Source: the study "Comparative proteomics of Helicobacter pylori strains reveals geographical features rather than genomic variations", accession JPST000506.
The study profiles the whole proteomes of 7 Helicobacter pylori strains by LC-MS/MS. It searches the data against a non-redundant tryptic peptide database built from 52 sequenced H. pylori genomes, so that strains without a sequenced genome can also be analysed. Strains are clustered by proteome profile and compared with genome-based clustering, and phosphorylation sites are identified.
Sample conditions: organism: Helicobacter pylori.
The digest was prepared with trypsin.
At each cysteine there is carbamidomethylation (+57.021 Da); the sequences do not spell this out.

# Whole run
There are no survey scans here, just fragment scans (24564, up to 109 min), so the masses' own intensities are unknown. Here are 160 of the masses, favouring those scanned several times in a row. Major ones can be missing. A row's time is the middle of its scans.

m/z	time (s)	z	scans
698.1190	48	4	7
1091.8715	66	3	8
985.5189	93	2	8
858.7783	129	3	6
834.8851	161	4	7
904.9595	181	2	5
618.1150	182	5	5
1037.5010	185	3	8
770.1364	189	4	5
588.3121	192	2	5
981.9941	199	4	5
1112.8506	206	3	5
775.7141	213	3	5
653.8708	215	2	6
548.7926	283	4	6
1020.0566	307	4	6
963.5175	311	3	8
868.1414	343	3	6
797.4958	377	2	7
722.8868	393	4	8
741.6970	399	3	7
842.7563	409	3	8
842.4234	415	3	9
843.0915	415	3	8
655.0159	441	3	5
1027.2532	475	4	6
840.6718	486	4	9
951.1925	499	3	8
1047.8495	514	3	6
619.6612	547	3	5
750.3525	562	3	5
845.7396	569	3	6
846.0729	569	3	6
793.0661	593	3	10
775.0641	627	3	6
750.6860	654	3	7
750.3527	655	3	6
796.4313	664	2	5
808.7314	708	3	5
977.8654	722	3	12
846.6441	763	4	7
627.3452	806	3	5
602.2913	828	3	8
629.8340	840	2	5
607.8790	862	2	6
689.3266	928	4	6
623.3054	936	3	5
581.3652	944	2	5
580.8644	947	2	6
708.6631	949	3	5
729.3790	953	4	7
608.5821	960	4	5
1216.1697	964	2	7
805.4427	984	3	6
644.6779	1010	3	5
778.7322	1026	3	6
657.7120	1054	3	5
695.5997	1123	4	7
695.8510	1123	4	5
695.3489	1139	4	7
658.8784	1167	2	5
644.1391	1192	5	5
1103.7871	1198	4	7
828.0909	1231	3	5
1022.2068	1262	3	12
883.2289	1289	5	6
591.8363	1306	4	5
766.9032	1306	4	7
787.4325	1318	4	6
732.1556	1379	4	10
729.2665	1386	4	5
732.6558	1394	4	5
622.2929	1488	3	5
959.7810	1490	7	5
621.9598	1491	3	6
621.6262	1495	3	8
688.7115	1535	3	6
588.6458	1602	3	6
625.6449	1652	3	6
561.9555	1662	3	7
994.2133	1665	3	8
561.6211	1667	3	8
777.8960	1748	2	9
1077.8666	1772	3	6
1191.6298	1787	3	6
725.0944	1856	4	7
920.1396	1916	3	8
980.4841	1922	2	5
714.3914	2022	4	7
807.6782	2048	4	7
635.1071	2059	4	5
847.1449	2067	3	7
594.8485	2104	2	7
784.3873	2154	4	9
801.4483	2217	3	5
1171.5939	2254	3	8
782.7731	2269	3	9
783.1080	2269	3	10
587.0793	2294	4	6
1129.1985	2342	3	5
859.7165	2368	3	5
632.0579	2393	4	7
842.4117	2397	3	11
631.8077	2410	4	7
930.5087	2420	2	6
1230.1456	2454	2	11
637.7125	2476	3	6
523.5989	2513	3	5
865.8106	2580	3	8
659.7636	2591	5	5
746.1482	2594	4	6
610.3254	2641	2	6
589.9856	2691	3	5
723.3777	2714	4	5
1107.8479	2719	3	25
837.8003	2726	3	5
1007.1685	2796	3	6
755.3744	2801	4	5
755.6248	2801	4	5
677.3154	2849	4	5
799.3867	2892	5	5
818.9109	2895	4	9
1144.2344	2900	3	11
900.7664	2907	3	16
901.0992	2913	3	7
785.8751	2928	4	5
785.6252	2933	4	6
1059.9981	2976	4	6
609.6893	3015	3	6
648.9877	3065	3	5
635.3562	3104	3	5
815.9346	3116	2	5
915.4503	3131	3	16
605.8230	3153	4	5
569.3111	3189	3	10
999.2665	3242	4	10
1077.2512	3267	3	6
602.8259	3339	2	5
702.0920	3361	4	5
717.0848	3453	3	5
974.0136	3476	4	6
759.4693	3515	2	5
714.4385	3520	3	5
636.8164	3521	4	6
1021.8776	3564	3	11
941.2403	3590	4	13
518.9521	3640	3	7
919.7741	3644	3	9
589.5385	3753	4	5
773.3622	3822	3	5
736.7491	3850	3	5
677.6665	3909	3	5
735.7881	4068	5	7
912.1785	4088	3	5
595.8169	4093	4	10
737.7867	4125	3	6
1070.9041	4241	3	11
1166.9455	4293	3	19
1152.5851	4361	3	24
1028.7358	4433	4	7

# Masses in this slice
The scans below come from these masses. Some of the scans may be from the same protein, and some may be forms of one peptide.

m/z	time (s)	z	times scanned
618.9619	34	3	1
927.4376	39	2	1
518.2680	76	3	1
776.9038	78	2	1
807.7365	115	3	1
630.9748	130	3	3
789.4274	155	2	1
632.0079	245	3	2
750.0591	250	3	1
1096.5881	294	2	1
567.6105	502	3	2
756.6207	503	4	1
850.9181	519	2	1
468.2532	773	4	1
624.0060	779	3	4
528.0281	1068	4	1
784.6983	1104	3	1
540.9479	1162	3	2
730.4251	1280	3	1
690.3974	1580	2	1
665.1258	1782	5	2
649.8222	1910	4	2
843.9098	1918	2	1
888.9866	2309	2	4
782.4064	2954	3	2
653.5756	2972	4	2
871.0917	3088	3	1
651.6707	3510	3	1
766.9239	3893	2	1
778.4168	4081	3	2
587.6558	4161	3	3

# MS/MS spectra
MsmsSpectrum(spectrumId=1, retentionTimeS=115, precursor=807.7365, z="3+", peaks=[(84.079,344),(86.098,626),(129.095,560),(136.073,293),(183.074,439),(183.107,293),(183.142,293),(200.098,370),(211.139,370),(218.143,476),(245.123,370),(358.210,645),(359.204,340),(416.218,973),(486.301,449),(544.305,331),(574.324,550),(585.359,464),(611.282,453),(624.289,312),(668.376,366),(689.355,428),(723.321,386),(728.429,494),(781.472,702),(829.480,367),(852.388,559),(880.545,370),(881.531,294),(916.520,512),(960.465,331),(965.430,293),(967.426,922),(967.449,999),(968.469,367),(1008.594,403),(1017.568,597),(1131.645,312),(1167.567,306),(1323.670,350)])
Peaks accounted for: 574.324 -> y5; 689.355 -> y6; 967.426 -> y8; 1167.567 -> y10; 183.074 -> b2; 668.376 -> b6; 781.472 -> b7; 880.545 -> b8; 1008.594 -> b9; 1323.670 -> b12-H2O; 86.098 -> imm L/I; 136.073 -> imm Y
Candidate: (pyro)-QALKPFLVQMDSIDYDENIAK, probable, 90%
From: a variant or close relative of Aspartokinase (lysC, O25827)

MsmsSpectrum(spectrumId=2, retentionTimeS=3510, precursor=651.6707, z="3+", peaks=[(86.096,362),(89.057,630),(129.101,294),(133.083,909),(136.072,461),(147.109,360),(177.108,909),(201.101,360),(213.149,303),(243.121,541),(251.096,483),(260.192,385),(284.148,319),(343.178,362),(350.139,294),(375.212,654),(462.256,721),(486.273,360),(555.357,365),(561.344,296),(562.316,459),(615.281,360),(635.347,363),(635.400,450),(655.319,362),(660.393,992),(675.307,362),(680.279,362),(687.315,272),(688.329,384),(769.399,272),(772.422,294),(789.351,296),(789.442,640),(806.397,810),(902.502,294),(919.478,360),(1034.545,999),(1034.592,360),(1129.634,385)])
Peaks accounted for: 260.192 -> y2; 462.256 -> y4; 660.393 -> y6; 789.442 -> y7; 1034.545 -> y10; 806.397 -> b7; 919.478 -> b8; 129.101 -> y1-H2O; 772.422 -> y7-NH3; 675.307 -> b6-H2O; 86.096 -> imm L/I
Candidate: YDELTALLSSAEVVSDIK, probable, 90%
From: Peptide chain release factor 1 (prfA, P55998)

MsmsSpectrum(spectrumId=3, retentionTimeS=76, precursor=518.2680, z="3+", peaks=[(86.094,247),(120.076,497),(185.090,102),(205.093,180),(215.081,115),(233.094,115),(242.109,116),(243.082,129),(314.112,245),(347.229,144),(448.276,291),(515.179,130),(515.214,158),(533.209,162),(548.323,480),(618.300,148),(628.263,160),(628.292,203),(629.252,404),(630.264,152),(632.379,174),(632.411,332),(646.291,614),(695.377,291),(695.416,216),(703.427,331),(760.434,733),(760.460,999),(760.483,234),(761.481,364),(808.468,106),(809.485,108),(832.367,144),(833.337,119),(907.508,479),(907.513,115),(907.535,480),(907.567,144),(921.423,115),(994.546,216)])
Peaks accounted for: 347.229 -> y3; 448.276 -> y4; 632.411 -> y6; 703.427 -> y7; 760.460 -> y8; 907.535 -> y9; 533.209 -> b5; 646.291 -> b6; 921.423 -> b9; 243.082 -> b2-H2O; 314.112 -> b3-H2O; 628.292 -> b6-H2O; 629.252 -> b6-NH3; 832.367 -> b8-H2O; 833.337 -> b8-NH3; 233.094 -> a2; 618.300 -> a6; 86.094 -> imm L/I
Candidate: EMASNIFGAIATSLK, confident, 99%
From: Flagellar motor switch protein FliN (fliY, A0AAE7TS21)

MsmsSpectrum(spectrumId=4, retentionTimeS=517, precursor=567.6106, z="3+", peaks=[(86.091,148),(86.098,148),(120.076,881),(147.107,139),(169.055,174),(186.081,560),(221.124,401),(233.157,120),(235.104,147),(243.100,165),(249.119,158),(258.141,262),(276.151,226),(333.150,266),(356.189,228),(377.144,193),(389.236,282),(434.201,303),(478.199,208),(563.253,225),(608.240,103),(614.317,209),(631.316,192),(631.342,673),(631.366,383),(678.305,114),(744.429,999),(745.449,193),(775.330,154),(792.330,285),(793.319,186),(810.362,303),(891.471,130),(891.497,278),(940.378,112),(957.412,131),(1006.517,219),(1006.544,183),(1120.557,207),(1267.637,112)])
Peaks accounted for: 276.151 -> y2; 389.236 -> y3; 631.342 -> y5; 744.429 -> y6; 891.497 -> y7; 1006.517 -> y8; 1120.557 -> y9; 1267.637 -> y10; 333.150 -> b3; 434.201 -> b4; 957.412 -> b8; 258.141 -> y2-H2O; 614.317 -> y5-NH3; 563.253 -> b5-H2O; 792.330 -> b7-H2O; 793.319 -> b7-NH3; 940.378 -> b8-NH3; 356.189 -> internal LNQ; 377.144 -> internal FND; 86.098 -> imm L/I
Candidate: GQFTFNDFLNQIEK, confident, 99%
From: Signal recognition particle protein (ffh, P56005)

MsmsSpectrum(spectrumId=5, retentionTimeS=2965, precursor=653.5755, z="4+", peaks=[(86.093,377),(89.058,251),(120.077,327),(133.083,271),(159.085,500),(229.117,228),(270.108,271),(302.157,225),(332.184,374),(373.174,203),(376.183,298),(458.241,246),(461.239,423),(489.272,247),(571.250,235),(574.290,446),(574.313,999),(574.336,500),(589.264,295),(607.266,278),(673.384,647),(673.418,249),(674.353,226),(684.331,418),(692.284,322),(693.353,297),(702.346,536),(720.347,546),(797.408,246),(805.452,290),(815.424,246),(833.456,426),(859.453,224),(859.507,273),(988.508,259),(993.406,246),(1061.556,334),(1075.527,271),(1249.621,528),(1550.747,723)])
Peaks accounted for: 461.239 -> y4; 574.313 -> y5; 673.384 -> y6; 859.453 -> y7; 988.508 -> y8; 1075.527 -> y9; 1249.621 -> y11; 1550.747 -> y14; 720.347 -> b7; 833.456 -> b8; 1061.556 -> b10; 702.346 -> b7-H2O; 815.424 -> b8-H2O; 229.117 -> internal ID; 270.108 -> internal DPG; 373.174 -> internal SGID; 376.183 -> internal IDF; 489.272 -> internal IDFI
Candidate: LSSGIDFIIDPGFSSSEWVLENAK, probable, 90%
From: MBL fold metallo-hydrolase (HG562_02875, A0A086RTG6)

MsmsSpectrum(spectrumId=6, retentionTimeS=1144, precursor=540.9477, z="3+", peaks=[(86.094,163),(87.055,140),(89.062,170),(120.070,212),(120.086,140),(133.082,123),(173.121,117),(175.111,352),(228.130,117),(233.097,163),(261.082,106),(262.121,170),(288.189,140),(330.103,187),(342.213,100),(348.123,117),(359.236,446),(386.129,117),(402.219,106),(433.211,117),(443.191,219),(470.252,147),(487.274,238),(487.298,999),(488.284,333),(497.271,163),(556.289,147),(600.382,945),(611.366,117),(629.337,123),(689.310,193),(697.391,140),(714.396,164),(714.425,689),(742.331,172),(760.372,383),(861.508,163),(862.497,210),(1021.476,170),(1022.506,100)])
Peaks accounted for: 359.236 -> y3; 487.298 -> y4; 600.382 -> y5; 714.425 -> y6; 861.508 -> y7; 497.271 -> y13+++; 348.123 -> b3; 689.310 -> b6; 1021.476 -> b9; 342.213 -> y3-NH3; 697.391 -> y6-NH3; 443.191 -> b4-H2O; 556.289 -> b5-H2O; 742.331 -> b7-H2O; 233.097 -> a2; 86.094 -> imm L/I; 87.055 -> imm N
Candidate: MESLLDAFNIQAIR, confident, 99%
From: LPS export ABC transporter ATP-binding protein (lptB, A0A086RTQ6)

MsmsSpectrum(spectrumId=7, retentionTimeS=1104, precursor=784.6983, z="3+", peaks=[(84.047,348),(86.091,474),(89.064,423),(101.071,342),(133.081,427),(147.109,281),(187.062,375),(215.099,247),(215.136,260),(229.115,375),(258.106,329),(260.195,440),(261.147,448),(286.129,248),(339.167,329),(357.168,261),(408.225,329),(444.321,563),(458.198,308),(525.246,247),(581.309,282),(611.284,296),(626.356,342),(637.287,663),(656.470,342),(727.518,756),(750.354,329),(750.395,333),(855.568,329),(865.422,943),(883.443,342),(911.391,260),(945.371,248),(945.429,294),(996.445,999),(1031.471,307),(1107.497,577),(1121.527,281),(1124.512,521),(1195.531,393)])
Peaks accounted for: 408.225 -> y3; 637.287 -> y5; 865.422 -> y7; 996.445 -> y8; 1124.512 -> y9; 1195.531 -> y10; 1107.497 -> y9-NH3; 215.136 -> a2; 101.071 -> imm Q
Candidate: IEDQGLCEVLAQMDINDFNK, probable, 90%
From: Type I restriction enzyme endonuclease subunit (AM496_02180, A0ABD4B6H5)

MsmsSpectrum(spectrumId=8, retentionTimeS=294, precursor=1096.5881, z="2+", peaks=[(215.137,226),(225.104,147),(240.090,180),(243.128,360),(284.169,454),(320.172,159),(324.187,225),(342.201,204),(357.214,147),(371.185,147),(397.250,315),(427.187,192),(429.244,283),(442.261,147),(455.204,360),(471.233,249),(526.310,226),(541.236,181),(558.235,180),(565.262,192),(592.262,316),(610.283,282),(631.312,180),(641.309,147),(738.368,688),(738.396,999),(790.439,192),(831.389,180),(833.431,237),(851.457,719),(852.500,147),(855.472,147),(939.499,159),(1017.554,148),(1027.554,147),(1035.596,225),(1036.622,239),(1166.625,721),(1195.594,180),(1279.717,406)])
Peaks accounted for: 284.169 -> y2; 397.250 -> y3; 738.368 -> y6; 851.457 -> y7; 1035.596 -> y9; 1166.625 -> y10; 1279.717 -> y11; 342.201 -> b3; 1017.554 -> y9-H2O; 324.187 -> b3-H2O; 215.137 -> a2
Candidate: ELVQQSDLIMALLPDELHK, probable, 90%
From: a variant or close relative of Ketol-acid reductoisomerase (NADP(+)) (ilvC, Q9ZMA9)

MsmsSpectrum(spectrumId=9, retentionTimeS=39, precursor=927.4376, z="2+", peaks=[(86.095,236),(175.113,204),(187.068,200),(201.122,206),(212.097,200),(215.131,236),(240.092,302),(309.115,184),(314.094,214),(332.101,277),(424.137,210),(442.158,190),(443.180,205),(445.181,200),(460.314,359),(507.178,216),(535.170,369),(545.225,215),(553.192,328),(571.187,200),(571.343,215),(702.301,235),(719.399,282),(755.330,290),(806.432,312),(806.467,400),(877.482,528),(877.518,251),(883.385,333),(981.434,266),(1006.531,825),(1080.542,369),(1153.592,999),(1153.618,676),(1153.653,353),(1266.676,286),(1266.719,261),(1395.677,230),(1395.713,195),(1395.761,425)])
Peaks accounted for: 460.314 -> y4; 719.399 -> y6; 806.432 -> y7; 877.482 -> y8; 1006.531 -> y9; 1153.592 -> y10; 1266.676 -> y11; 1395.713 -> y12; 187.068 -> b2; 571.343 -> y5-NH3; 442.158 -> b5-NH3; 86.095 -> imm L/I
Candidate: EGANSEIFEASMQSLLK, probable, 90%
From: Acid--amine ligase YgiC (ygiC, A0AAD1G4H9)

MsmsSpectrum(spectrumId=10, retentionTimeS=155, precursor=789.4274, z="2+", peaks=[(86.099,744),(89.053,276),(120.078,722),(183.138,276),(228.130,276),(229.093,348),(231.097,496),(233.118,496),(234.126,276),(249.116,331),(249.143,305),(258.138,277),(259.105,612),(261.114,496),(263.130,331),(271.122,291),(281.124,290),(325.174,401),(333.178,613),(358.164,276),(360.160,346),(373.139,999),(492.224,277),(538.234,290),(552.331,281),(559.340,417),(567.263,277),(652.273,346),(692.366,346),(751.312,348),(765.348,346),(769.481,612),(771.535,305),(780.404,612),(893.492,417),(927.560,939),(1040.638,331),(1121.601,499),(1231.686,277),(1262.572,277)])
Peaks accounted for: 333.178 -> y3; 559.340 -> y5; 769.481 -> y7; 927.560 -> y9; 1040.638 -> y10; 538.234 -> b4; 259.105 -> b2-H2O; 86.099 -> imm L/I; 120.078 -> imm F
Candidate: EFNFLGTPLILN(deam)AK, possible, 55%
From: GTPase Der (der, O25505), if the peptide is right

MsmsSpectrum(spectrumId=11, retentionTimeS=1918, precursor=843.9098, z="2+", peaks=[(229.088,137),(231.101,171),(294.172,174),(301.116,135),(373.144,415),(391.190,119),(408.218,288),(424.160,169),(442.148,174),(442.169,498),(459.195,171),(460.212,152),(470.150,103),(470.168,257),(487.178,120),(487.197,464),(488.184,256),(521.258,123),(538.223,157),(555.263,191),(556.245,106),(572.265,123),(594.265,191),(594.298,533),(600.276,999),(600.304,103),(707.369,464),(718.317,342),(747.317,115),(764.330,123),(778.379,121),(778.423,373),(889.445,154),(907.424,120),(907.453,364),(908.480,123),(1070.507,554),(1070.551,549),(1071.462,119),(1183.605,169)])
Peaks accounted for: 408.218 -> y3; 594.298 -> y5; 707.369 -> y6; 778.423 -> y7; 907.453 -> y8; 1070.507 -> y9; 1183.605 -> y10; 391.190 -> y3-NH3; 889.445 -> y8-H2O; 373.144 -> b3-NH3; 487.197 -> b4-NH3; 600.276 -> b5-NH3; 301.116 -> internal GEN
Candidate: QFNNLYEALGENFK, confident, 99%
From: Acid--amine ligase YgiC (ygiC, A0AAD1G4H9)

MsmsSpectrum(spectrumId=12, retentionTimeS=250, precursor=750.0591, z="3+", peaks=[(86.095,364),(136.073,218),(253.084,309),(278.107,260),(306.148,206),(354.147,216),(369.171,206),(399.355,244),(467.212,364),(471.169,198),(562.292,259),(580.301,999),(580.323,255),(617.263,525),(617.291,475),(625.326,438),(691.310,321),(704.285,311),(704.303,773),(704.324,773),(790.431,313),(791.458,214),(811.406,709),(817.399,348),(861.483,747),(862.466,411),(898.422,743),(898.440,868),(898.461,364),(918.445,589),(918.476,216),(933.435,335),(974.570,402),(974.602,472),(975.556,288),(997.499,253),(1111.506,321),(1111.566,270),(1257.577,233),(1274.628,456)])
Peaks accounted for: 625.326 -> y5; 811.406 -> y7; 898.440 -> y8; 997.499 -> y9; 1111.566 -> y10; 1274.628 -> y11; 354.147 -> b3; 580.301 -> b5; 790.431 -> b7; 861.483 -> b8; 974.570 -> b9; 1257.577 -> y11-NH3; 562.292 -> b5-H2O; 86.095 -> imm L/I
Candidate: DHTLLPLALYNVSGEYAMLK, confident, 99%
From: Delta-aminolevulinic acid dehydratase (BB468_06085, A0AB36S2Q9)

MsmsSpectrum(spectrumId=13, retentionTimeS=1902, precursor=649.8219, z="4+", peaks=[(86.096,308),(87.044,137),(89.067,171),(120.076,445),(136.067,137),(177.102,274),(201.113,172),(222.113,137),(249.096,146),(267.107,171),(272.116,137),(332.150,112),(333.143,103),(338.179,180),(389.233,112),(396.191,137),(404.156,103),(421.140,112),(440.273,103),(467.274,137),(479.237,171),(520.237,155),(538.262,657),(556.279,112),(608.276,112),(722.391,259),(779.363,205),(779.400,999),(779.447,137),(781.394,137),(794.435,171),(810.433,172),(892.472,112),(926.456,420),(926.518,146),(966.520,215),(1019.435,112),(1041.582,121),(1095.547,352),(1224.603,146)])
Peaks accounted for: 338.179 -> y2; 538.262 -> y4; 722.391 -> y6; 779.400 -> y7; 926.456 -> y8; 1019.435 -> b9; 779.363 -> b15++; 86.096 -> imm L/I
Candidate: VSM(ox)EGVEDRPGIAAEIFGALAEYR, probable, 90%
From: Aspartokinase (lysC, O25827)

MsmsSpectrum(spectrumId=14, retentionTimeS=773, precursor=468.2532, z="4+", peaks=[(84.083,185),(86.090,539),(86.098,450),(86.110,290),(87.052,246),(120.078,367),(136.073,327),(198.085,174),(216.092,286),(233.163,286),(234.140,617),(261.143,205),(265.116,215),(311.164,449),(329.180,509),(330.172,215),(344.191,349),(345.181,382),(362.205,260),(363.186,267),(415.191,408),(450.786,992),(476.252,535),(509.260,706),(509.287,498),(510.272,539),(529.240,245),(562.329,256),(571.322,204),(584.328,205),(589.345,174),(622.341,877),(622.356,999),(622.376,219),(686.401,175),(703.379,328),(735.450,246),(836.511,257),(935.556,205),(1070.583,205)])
Peaks accounted for: 362.205 -> y3; 622.356 -> y5; 735.450 -> y6; 1070.583 -> y9; 584.328 -> y10++; 329.180 -> b3; 476.252 -> b4; 589.345 -> b5; 703.379 -> b6; 344.191 -> y3-H2O; 345.181 -> y3-NH3; 198.085 -> b2-H2O; 571.322 -> b5-H2O; 86.098 -> imm L/I; 120.078 -> imm F; 136.073 -> imm Y
Candidate: NTIFLNPAYTILFQSK, confident, 99%
From: Acid--amine ligase YgiC (ygiC, A0AAD1G4H9)

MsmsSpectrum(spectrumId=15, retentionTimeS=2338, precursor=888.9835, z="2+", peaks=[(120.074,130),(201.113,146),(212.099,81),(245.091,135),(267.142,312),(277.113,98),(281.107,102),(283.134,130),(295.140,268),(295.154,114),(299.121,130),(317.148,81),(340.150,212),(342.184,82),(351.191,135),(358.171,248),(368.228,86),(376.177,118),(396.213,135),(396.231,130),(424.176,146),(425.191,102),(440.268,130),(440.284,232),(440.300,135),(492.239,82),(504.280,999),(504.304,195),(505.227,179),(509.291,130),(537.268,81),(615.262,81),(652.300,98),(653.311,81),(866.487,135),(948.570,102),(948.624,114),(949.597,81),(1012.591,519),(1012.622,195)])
Peaks accounted for: 504.280 -> y4; 1012.591 -> y9; 295.140 -> b2; 537.268 -> b4; 652.300 -> b5; 440.284 -> y4-CH4SO; 505.227 -> internal FELD
Candidate: FFELDIPNALIPM(ox)IK, probable, 90%
From: Acid--amine ligase YgiC (ygiC, A0AAD1G4H9)

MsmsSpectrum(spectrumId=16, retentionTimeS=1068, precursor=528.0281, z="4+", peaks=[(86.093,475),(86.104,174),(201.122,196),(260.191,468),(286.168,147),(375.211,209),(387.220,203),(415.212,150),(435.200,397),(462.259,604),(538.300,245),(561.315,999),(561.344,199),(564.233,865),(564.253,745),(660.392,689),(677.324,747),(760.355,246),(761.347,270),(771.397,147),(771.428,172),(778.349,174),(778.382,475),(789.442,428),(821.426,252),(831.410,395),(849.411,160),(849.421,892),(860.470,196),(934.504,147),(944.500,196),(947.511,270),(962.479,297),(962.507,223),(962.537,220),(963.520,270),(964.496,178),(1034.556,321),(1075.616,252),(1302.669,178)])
Relative to scan 2, this peptide measures about 156.09 Da heavier. Shared peaks include that scan's y4, y6, y7 and y10. Moved by the same mass: scan 2's b7 to 962.507 (b8 here).
Peaks accounted for: 462.259 -> y4; 561.315 -> y5; 660.392 -> y6; 789.442 -> y7; 860.470 -> y8; 947.511 -> y9; 1034.556 -> y10; 435.200 -> b3; 564.233 -> b4; 677.324 -> b5; 778.382 -> b6; 849.411 -> b7; 962.507 -> b8; 538.300 -> b9++; 771.428 -> y7-H2O; 760.355 -> b6-H2O; 761.347 -> b6-NH3; 831.410 -> b7-H2O; 944.500 -> b8-H2O; 1302.669 -> b12-H2O; 934.504 -> a8; 86.093 -> imm L/I
Candidate: RYDELTALLSSAEVVSDIK, confident, 99%
From: Peptide chain release factor 1 (prfA, P55998)

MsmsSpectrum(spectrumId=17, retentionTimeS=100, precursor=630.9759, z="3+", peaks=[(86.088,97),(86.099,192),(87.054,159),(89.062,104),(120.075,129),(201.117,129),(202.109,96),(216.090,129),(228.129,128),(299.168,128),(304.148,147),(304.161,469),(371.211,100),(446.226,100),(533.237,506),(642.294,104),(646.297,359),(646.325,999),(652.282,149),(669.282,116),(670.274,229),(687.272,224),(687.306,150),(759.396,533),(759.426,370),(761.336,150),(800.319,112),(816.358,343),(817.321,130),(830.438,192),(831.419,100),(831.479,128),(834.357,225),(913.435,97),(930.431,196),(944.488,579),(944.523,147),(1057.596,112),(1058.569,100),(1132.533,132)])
Peaks accounted for: 304.161 -> y2; 533.237 -> y4; 646.325 -> y5; 759.396 -> y6; 830.438 -> y7; 944.488 -> y8; 687.306 -> b6; 834.357 -> b7; 1132.533 -> b10; 669.282 -> b6-H2O; 670.274 -> b6-NH3; 816.358 -> b7-H2O; 817.321 -> b7-NH3; 930.431 -> b8-NH3; 87.054 -> a1; 86.099 -> imm L/I
Candidate: NTDENLFLNALLNDER, confident, 99%
From: Adenylosuccinate lyase (purB, P56468)

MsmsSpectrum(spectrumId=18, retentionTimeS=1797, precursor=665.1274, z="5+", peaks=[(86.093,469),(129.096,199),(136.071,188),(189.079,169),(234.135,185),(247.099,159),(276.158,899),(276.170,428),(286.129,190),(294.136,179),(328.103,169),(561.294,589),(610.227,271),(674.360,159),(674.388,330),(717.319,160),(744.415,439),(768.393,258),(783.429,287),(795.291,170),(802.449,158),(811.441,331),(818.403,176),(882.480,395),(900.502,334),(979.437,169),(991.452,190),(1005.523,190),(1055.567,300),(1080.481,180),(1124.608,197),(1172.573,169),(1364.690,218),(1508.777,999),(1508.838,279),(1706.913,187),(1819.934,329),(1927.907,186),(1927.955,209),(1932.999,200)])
Peaks accounted for: 1055.567 -> y10; 1508.777 -> y14; 811.441 -> y15++; 610.227 -> b5
Candidate: STCNFLESLGVEVTYLPINEHGSITADQVK, possible, 60%
From: Cysteine desulfurase IscS (iscS, Q9ZML2), if the peptide is right

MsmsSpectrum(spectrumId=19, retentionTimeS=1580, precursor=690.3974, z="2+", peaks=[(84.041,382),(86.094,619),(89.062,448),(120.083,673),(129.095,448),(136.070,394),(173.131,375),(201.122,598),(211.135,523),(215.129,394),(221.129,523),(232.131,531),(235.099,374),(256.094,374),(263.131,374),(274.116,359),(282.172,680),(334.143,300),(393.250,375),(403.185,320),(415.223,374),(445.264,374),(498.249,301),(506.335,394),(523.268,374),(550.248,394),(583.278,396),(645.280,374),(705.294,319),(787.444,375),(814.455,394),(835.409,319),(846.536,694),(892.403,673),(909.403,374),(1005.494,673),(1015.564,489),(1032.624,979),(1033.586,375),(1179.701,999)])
Peaks accounted for: 393.250 -> y3; 506.335 -> y4; 846.536 -> y7; 1032.624 -> y9; 201.122 -> b2; 1015.564 -> y9-NH3; 173.131 -> a2; 86.094 -> imm L/I; 120.083 -> imm F
Candidate: SLFGENLLLFVK, possible, 45%; SLFGENLILFVK, possible, 45%
I/L variants: identical fragment masses.
From: Uncharacterized protein (BCM300_00991, A0A238GW34)

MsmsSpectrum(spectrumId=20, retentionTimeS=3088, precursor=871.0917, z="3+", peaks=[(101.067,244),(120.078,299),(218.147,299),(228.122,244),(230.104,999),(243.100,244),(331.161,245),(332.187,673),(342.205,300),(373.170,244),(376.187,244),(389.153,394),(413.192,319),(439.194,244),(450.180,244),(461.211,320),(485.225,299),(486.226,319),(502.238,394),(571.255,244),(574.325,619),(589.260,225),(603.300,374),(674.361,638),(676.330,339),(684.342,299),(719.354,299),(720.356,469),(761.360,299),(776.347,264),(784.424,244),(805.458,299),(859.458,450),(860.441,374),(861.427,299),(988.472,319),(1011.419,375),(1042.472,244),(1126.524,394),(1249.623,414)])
Same neutral mass as scan 5, in a different charge state, but 2 min later. Recurring here: scan 5's b7, y5, y7 and y11.
Peaks accounted for: 218.147 -> y2; 332.187 -> y3; 574.325 -> y5; 859.458 -> y7; 1249.623 -> y11; 720.356 -> b7; 101.067 -> y2-NH3++; 373.170 -> internal SGID; 376.187 -> internal IDF; 120.078 -> imm F
Candidate: LSSGIDFIIDPGFSSSEWVLENAK, probable, 90%
From: MBL fold metallo-hydrolase (HG562_02875, A0A086RTG6)

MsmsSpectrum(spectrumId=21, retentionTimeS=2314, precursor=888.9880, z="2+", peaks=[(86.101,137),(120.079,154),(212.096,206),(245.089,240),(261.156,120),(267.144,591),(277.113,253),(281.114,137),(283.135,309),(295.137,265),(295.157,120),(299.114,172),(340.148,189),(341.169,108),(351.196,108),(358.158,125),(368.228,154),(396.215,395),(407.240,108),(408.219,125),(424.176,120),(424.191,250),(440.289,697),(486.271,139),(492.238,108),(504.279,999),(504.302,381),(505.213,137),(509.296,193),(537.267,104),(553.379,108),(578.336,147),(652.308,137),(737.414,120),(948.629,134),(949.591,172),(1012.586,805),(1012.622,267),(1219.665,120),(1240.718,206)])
Same precursor as scan 15 and at about the same time. Recurring here: scan 15's b4, b5, y4 and y9.
Peaks accounted for: 407.240 -> y3; 504.279 -> y4; 1012.586 -> y9; 1240.718 -> y11; 424.191 -> b3; 537.267 -> b4; 652.308 -> b5; 440.289 -> y4-CH4SO; 553.379 -> y5-CH4SO; 267.144 -> a2; 120.079 -> imm F
Candidate: FFELDIPNALIPM(ox)IK, probable, 90%
From: Acid--amine ligase YgiC (ygiC, A0AAD1G4H9)

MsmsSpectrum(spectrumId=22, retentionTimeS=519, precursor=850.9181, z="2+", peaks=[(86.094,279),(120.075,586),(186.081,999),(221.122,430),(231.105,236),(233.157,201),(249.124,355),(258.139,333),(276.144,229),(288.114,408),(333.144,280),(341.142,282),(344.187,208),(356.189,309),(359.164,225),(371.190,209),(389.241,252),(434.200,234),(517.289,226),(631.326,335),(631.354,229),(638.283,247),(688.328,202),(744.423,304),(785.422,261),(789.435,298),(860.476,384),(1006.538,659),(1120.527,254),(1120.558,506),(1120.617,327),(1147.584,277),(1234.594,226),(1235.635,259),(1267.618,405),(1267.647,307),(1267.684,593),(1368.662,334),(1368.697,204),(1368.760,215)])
The same neutral mass as scan 4, in a different charge state and at about the same time. Recurring here: that scan's b4, y3, y5, y6, y8, y9 and y10.
Peaks accounted for: 389.241 -> y3; 517.289 -> y4; 631.354 -> y5; 744.423 -> y6; 1006.538 -> y8; 1120.558 -> y9; 1267.618 -> y10; 1368.662 -> y11; 434.200 -> b4; 356.189 -> internal LNQ; 371.190 -> internal QIE; 86.094 -> imm L/I
Candidate: GQFTFNDFLNQIEK, confident, 99%
From: Signal recognition particle protein (ffh, P56005)

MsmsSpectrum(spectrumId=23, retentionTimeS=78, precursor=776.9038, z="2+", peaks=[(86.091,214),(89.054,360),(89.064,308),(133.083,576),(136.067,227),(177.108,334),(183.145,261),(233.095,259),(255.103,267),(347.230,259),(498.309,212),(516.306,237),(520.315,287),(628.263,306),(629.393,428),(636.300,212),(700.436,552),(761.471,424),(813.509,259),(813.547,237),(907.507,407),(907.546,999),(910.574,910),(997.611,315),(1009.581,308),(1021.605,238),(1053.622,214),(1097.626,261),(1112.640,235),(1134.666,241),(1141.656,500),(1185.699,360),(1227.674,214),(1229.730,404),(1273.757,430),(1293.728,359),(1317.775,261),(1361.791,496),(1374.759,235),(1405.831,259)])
Peaks accounted for: 347.230 -> y3; 1134.666 -> y11; 628.263 -> b6-H2O; 233.095 -> a2
Candidate: EMASNIFGAIATSLK, possible, 60%
From: Flagellar motor switch protein FliN (fliY, A0AAE7TS21), if the peptide is right

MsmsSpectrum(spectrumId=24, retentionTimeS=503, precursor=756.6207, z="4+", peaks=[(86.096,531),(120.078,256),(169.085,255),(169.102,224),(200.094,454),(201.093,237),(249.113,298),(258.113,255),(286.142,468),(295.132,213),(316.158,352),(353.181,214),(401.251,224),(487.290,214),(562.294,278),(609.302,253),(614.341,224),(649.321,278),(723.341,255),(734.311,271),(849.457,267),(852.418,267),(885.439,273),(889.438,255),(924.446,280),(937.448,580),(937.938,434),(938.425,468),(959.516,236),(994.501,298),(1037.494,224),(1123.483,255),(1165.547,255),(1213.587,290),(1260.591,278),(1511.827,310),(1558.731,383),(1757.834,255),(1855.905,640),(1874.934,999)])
Peaks accounted for: 609.302 -> y5; 1260.591 -> y10; 723.341 -> y12++; 1558.731 -> y13; 937.448 -> y16++; 1037.494 -> b9; 1855.905 -> y16-H2O; 86.096 -> imm L/I; 120.078 -> imm F
Candidate: AQFFEN(deam)SVLLPAFINAHTHFEFSNNK, unlikely, 30%; AQ(deam)FFENSVLLPAFINAHTHFEFSNNK, unlikely, 15%
These differ only in where the modification sits.
From: Adenosine deaminase (HP_0267, O25046), if the peptide is right

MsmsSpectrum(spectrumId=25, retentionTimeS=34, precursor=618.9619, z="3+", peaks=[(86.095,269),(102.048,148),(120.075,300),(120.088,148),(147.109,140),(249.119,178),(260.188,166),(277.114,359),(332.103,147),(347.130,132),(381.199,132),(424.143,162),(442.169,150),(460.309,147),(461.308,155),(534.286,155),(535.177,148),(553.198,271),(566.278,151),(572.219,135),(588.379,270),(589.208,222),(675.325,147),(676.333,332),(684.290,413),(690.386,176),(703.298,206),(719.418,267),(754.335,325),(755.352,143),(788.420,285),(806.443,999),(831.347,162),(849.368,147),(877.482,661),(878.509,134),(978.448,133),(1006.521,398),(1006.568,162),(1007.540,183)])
Against scan 9, the neutral mass is about 1.00 Da heavier. Shared peaks include scan 9's y4, y7, y8 and y9.
Peaks accounted for: 460.309 -> y4; 588.379 -> y5; 719.418 -> y6; 806.443 -> y7; 877.482 -> y8; 1006.521 -> y9; 589.208 -> b6; 849.368 -> b8; 788.420 -> y7-H2O; 684.290 -> b7-H2O; 831.347 -> b8-H2O; 86.095 -> imm L/I
Candidate: EGAN(deam)SEIFEASMQSLLK, likely, 80%
From: Acid--amine ligase YgiC (ygiC, A0AAD1G4H9), if the peptide is right

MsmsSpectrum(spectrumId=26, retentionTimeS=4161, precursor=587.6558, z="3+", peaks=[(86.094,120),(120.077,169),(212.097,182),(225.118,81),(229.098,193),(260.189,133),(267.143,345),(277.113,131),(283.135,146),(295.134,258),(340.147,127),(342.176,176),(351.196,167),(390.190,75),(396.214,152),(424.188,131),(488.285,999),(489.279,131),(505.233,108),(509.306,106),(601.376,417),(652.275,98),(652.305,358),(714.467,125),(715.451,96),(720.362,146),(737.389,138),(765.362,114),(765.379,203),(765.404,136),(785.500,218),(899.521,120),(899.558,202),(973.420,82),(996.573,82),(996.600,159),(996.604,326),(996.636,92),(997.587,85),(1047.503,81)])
Relative to scan 15, the neutral mass is about 16.01 Da lighter. Recurring here: scan 15's b5. Moved by the same mass: that scan's y4 to 488.285, y9 to 996.600.
Peaks accounted for: 488.285 -> y4; 601.376 -> y5; 714.467 -> y6; 785.500 -> y7; 899.521 -> y8; 996.600 -> y9; 424.188 -> b3; 652.305 -> b5; 765.379 -> b6; 1047.503 -> b9; 737.389 -> a6; 505.233 -> internal FELD; 509.306 -> internal PNALI; 86.094 -> imm L/I
Candidate: FFELDIPNALIPMIK, confident, 99%
From: Acid--amine ligase YgiC (ygiC, A0AAD1G4H9)

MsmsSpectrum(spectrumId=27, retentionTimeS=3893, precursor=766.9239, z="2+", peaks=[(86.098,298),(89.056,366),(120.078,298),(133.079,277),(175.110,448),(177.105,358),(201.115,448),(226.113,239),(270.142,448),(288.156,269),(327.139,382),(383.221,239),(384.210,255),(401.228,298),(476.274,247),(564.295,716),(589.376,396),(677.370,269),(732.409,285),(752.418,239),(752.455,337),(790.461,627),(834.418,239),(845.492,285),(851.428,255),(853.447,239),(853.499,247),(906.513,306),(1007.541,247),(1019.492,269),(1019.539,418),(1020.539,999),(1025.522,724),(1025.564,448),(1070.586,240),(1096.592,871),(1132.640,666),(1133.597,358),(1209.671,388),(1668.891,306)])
Peaks accounted for: 564.295 -> y4; 677.370 -> y5; 790.461 -> y6; 1019.539 -> y8; 288.156 -> b3; 270.142 -> b3-H2O; 383.221 -> b4-H2O; 86.098 -> imm L/I; 120.078 -> imm F
Candidate: LSSLLNDLINQFR, probable, 90%
From: Type I restriction enzyme endonuclease subunit (AM496_02180, A0ABD4B6H5)

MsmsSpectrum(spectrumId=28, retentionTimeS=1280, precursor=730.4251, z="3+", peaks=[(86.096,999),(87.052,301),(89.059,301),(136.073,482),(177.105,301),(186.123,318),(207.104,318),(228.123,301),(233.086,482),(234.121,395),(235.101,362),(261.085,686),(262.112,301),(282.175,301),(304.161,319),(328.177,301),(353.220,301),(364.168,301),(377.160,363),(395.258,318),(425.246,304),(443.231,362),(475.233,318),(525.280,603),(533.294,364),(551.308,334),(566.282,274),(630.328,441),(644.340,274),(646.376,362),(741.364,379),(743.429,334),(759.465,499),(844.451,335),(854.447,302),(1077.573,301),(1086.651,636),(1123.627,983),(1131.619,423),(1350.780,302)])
Peaks accounted for: 525.280 -> y4; 741.364 -> y6; 854.447 -> y7; 1123.627 -> y10; 425.246 -> b4-H2O; 86.096 -> imm L/I
Candidate: IIESLIGLNIGVLITDHNVR, possible, 60%
From: LPS export ABC transporter ATP-binding protein (lptB, A0A086RTQ6), if the peptide is right

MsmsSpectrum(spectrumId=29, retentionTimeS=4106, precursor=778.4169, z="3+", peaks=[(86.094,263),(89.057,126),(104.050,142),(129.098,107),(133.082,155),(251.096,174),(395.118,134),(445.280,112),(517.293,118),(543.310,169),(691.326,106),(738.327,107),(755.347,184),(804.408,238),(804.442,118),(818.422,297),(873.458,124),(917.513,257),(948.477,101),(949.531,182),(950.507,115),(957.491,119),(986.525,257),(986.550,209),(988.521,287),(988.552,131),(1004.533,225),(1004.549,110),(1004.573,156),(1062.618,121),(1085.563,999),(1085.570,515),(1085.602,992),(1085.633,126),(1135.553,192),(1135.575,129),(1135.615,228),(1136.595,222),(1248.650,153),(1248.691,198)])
Peaks accounted for: 445.280 -> y4; 818.422 -> y8; 988.521 -> y10; 1085.570 -> y11; 804.442 -> b8; 917.513 -> b9; 1004.549 -> b10; 1135.575 -> b11; 1248.650 -> b12; 986.525 -> b10-H2O; 1085.563 -> b22-NH3++; 86.094 -> imm L/I; 104.050 -> imm M
Candidate: KLGSMSSLISMIPGLGNMANALK, probable, 90%
From: a variant or close relative of Signal recognition particle protein (ffh, P56005)

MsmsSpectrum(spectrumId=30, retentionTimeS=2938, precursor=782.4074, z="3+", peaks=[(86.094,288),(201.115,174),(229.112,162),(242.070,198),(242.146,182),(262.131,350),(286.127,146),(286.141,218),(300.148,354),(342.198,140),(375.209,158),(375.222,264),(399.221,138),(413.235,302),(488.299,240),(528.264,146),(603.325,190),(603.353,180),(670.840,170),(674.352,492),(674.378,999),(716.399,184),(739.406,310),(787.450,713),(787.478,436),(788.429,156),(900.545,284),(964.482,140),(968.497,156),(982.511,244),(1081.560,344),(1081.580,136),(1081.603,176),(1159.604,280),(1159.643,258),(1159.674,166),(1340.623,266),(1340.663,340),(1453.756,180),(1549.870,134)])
Peaks accounted for: none
Candidate: no reliable match

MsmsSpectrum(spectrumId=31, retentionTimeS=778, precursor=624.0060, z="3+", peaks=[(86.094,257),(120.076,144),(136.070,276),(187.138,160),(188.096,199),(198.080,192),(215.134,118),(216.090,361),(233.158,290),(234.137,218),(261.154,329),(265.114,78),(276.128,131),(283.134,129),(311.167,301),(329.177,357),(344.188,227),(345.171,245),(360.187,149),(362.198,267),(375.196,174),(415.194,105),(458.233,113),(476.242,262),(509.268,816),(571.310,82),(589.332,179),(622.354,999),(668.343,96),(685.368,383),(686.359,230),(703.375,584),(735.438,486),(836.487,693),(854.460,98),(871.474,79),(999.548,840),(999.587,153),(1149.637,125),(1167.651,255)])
The same neutral mass as scan 14, in a different charge state and at about the same time. The peaks in common include scan 14's b3, b4, b5, b6, y3, y5 and y6.
Peaks accounted for: 362.198 -> y3; 509.268 -> y4; 622.354 -> y5; 735.438 -> y6; 836.487 -> y7; 999.548 -> y8; 1167.651 -> y10; 329.177 -> b3; 476.242 -> b4; 589.332 -> b5; 703.375 -> b6; 871.474 -> b8; 344.188 -> y3-H2O; 345.171 -> y3-NH3; 1149.637 -> y10-H2O; 311.167 -> b3-H2O; 458.233 -> b4-H2O; 685.368 -> b6-H2O; 686.359 -> b6-NH3; 86.094 -> imm L/I
Candidate: NTIFLNPAYTILFQSK, confident, 99%
From: Acid--amine ligase YgiC (ygiC, A0AAD1G4H9)

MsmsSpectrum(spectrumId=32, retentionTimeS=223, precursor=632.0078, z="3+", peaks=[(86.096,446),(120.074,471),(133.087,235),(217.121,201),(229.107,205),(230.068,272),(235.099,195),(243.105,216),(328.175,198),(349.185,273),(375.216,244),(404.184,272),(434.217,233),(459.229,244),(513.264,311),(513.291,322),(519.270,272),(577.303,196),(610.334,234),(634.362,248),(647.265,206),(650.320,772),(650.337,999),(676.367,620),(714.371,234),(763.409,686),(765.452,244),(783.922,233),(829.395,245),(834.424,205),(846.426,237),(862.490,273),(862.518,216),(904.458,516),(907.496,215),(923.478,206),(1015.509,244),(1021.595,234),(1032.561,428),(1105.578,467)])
Peaks accounted for: 349.185 -> y3; 577.303 -> y5; 676.367 -> y6; 650.337 -> b5; 862.490 -> b7; 1105.578 -> b9; 1015.509 -> y9-NH3; 459.229 -> internal VLDM; 86.096 -> imm L/I
Candidate: NRLEHIVQDIVLDMAK, probable, 90%
From: a variant or close relative of Type I restriction enzyme endonuclease subunit (AM496_02180, A0ABD4B6H5)

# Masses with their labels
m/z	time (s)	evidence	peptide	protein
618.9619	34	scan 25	EGAN(deam)SEIFEASMQSLLK (uncertain)	ygiC, if the peptide is right
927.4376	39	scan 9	EGANSEIFEASMQSLLK	ygiC
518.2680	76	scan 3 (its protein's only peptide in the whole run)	EMASNIFGAIATSLK	fliY (rests on one peptide)
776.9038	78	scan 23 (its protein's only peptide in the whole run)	EMASNIFGAIATSLK (uncertain)	fliY, if the peptide is right (rests on one peptide)
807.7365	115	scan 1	(pyro)-QALKPFLVQMDSIDYDENIAK	a variant or close relative of lysC
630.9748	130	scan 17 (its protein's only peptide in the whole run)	NTDENLFLNALLNDER	purB (rests on one peptide)
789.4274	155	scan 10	EFNFLGTPLILN(deam)AK (uncertain)	der, if the peptide is right
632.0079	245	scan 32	NRLEHIVQDIVLDMAK	a variant or close relative of Type I restriction enzyme endonuclease subunit (A0ABD4B6H5)
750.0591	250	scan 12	DHTLLPLALYNVSGEYAMLK	Delta-aminolevulinic acid dehydratase (A0AB36S2Q9)
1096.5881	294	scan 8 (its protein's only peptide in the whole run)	ELVQQSDLIMALLPDELHK	a variant or close relative of ilvC (rests on one peptide)
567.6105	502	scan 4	GQFTFNDFLNQIEK	ffh
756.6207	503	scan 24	AQFFEN(deam)SVLLPAFINAHTHFEFSNNK (only a guess)	HP_0267, if the peptide is right
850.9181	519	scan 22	GQFTFNDFLNQIEK	ffh
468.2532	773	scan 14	NTIFLNPAYTILFQSK	ygiC
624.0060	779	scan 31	NTIFLNPAYTILFQSK	ygiC
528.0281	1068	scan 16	RYDELTALLSSAEVVSDIK	prfA
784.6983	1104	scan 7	IEDQGLCEVLAQMDINDFNK	Type I restriction enzyme endonuclease subunit (A0ABD4B6H5)
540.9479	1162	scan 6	MESLLDAFNIQAIR	lptB
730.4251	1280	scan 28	IIESLIGLNIGVLITDHNVR (uncertain)	lptB, if the peptide is right
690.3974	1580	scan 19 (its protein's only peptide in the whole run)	SLFGENLLLFVK (I or L uncertain)	Uncharacterized protein (A0A238GW34) (rests on one peptide)
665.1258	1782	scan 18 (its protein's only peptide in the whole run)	STCNFLESLGVEVTYLPINEHGSITADQVK (uncertain)	iscS, if the peptide is right (rests on one peptide)
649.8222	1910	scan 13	VSM(ox)EGVEDRPGIAAEIFGALAEYR	lysC
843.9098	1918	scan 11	QFNNLYEALGENFK	ygiC
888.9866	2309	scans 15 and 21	FFELDIPNALIPM(ox)IK	ygiC
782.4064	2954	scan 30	unknown	-
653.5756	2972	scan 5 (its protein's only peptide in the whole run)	LSSGIDFIIDPGFSSSEWVLENAK	MBL fold metallo-hydrolase (A0A086RTG6) (rests on one peptide)
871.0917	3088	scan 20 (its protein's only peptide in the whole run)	LSSGIDFIIDPGFSSSEWVLENAK	MBL fold metallo-hydrolase (A0A086RTG6) (rests on one peptide)
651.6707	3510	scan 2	YDELTALLSSAEVVSDIK	prfA
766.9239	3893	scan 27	LSSLLNDLINQFR	Type I restriction enzyme endonuclease subunit (A0ABD4B6H5)
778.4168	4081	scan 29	KLGSMSSLISMIPGLGNMANALK	a variant or close relative of ffh
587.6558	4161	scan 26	FFELDIPNALIPMIK	ygiC

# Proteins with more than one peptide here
- Scans 1 and 13: 2 peptides of Aspartokinase (lysC, O25827) or of its close relatives.
- Scans 2 and 16: 2 peptides of Peptide chain release factor 1 (prfA, P55998). These scans cover residues 14-32 of its 352 residues.
- Scans 4, 22 and 29: 2 peptides of Signal recognition particle protein (ffh, P56005) or of its close relatives.
- Scans 7, 27 and 32: 3 peptides of Type I restriction enzyme endonuclease subunit (AM496_02180, A0ABD4B6H5) or of its close relatives.
- Scans 9, 11, 14, 15, 21, 26 and 31: 4 peptides of Acid--amine ligase YgiC (ygiC, A0AAD1G4H9). These scans cover residues 70-84, 144-157, 261-276 and 314-330 of its 390 residues. Scan 25 may belong here too.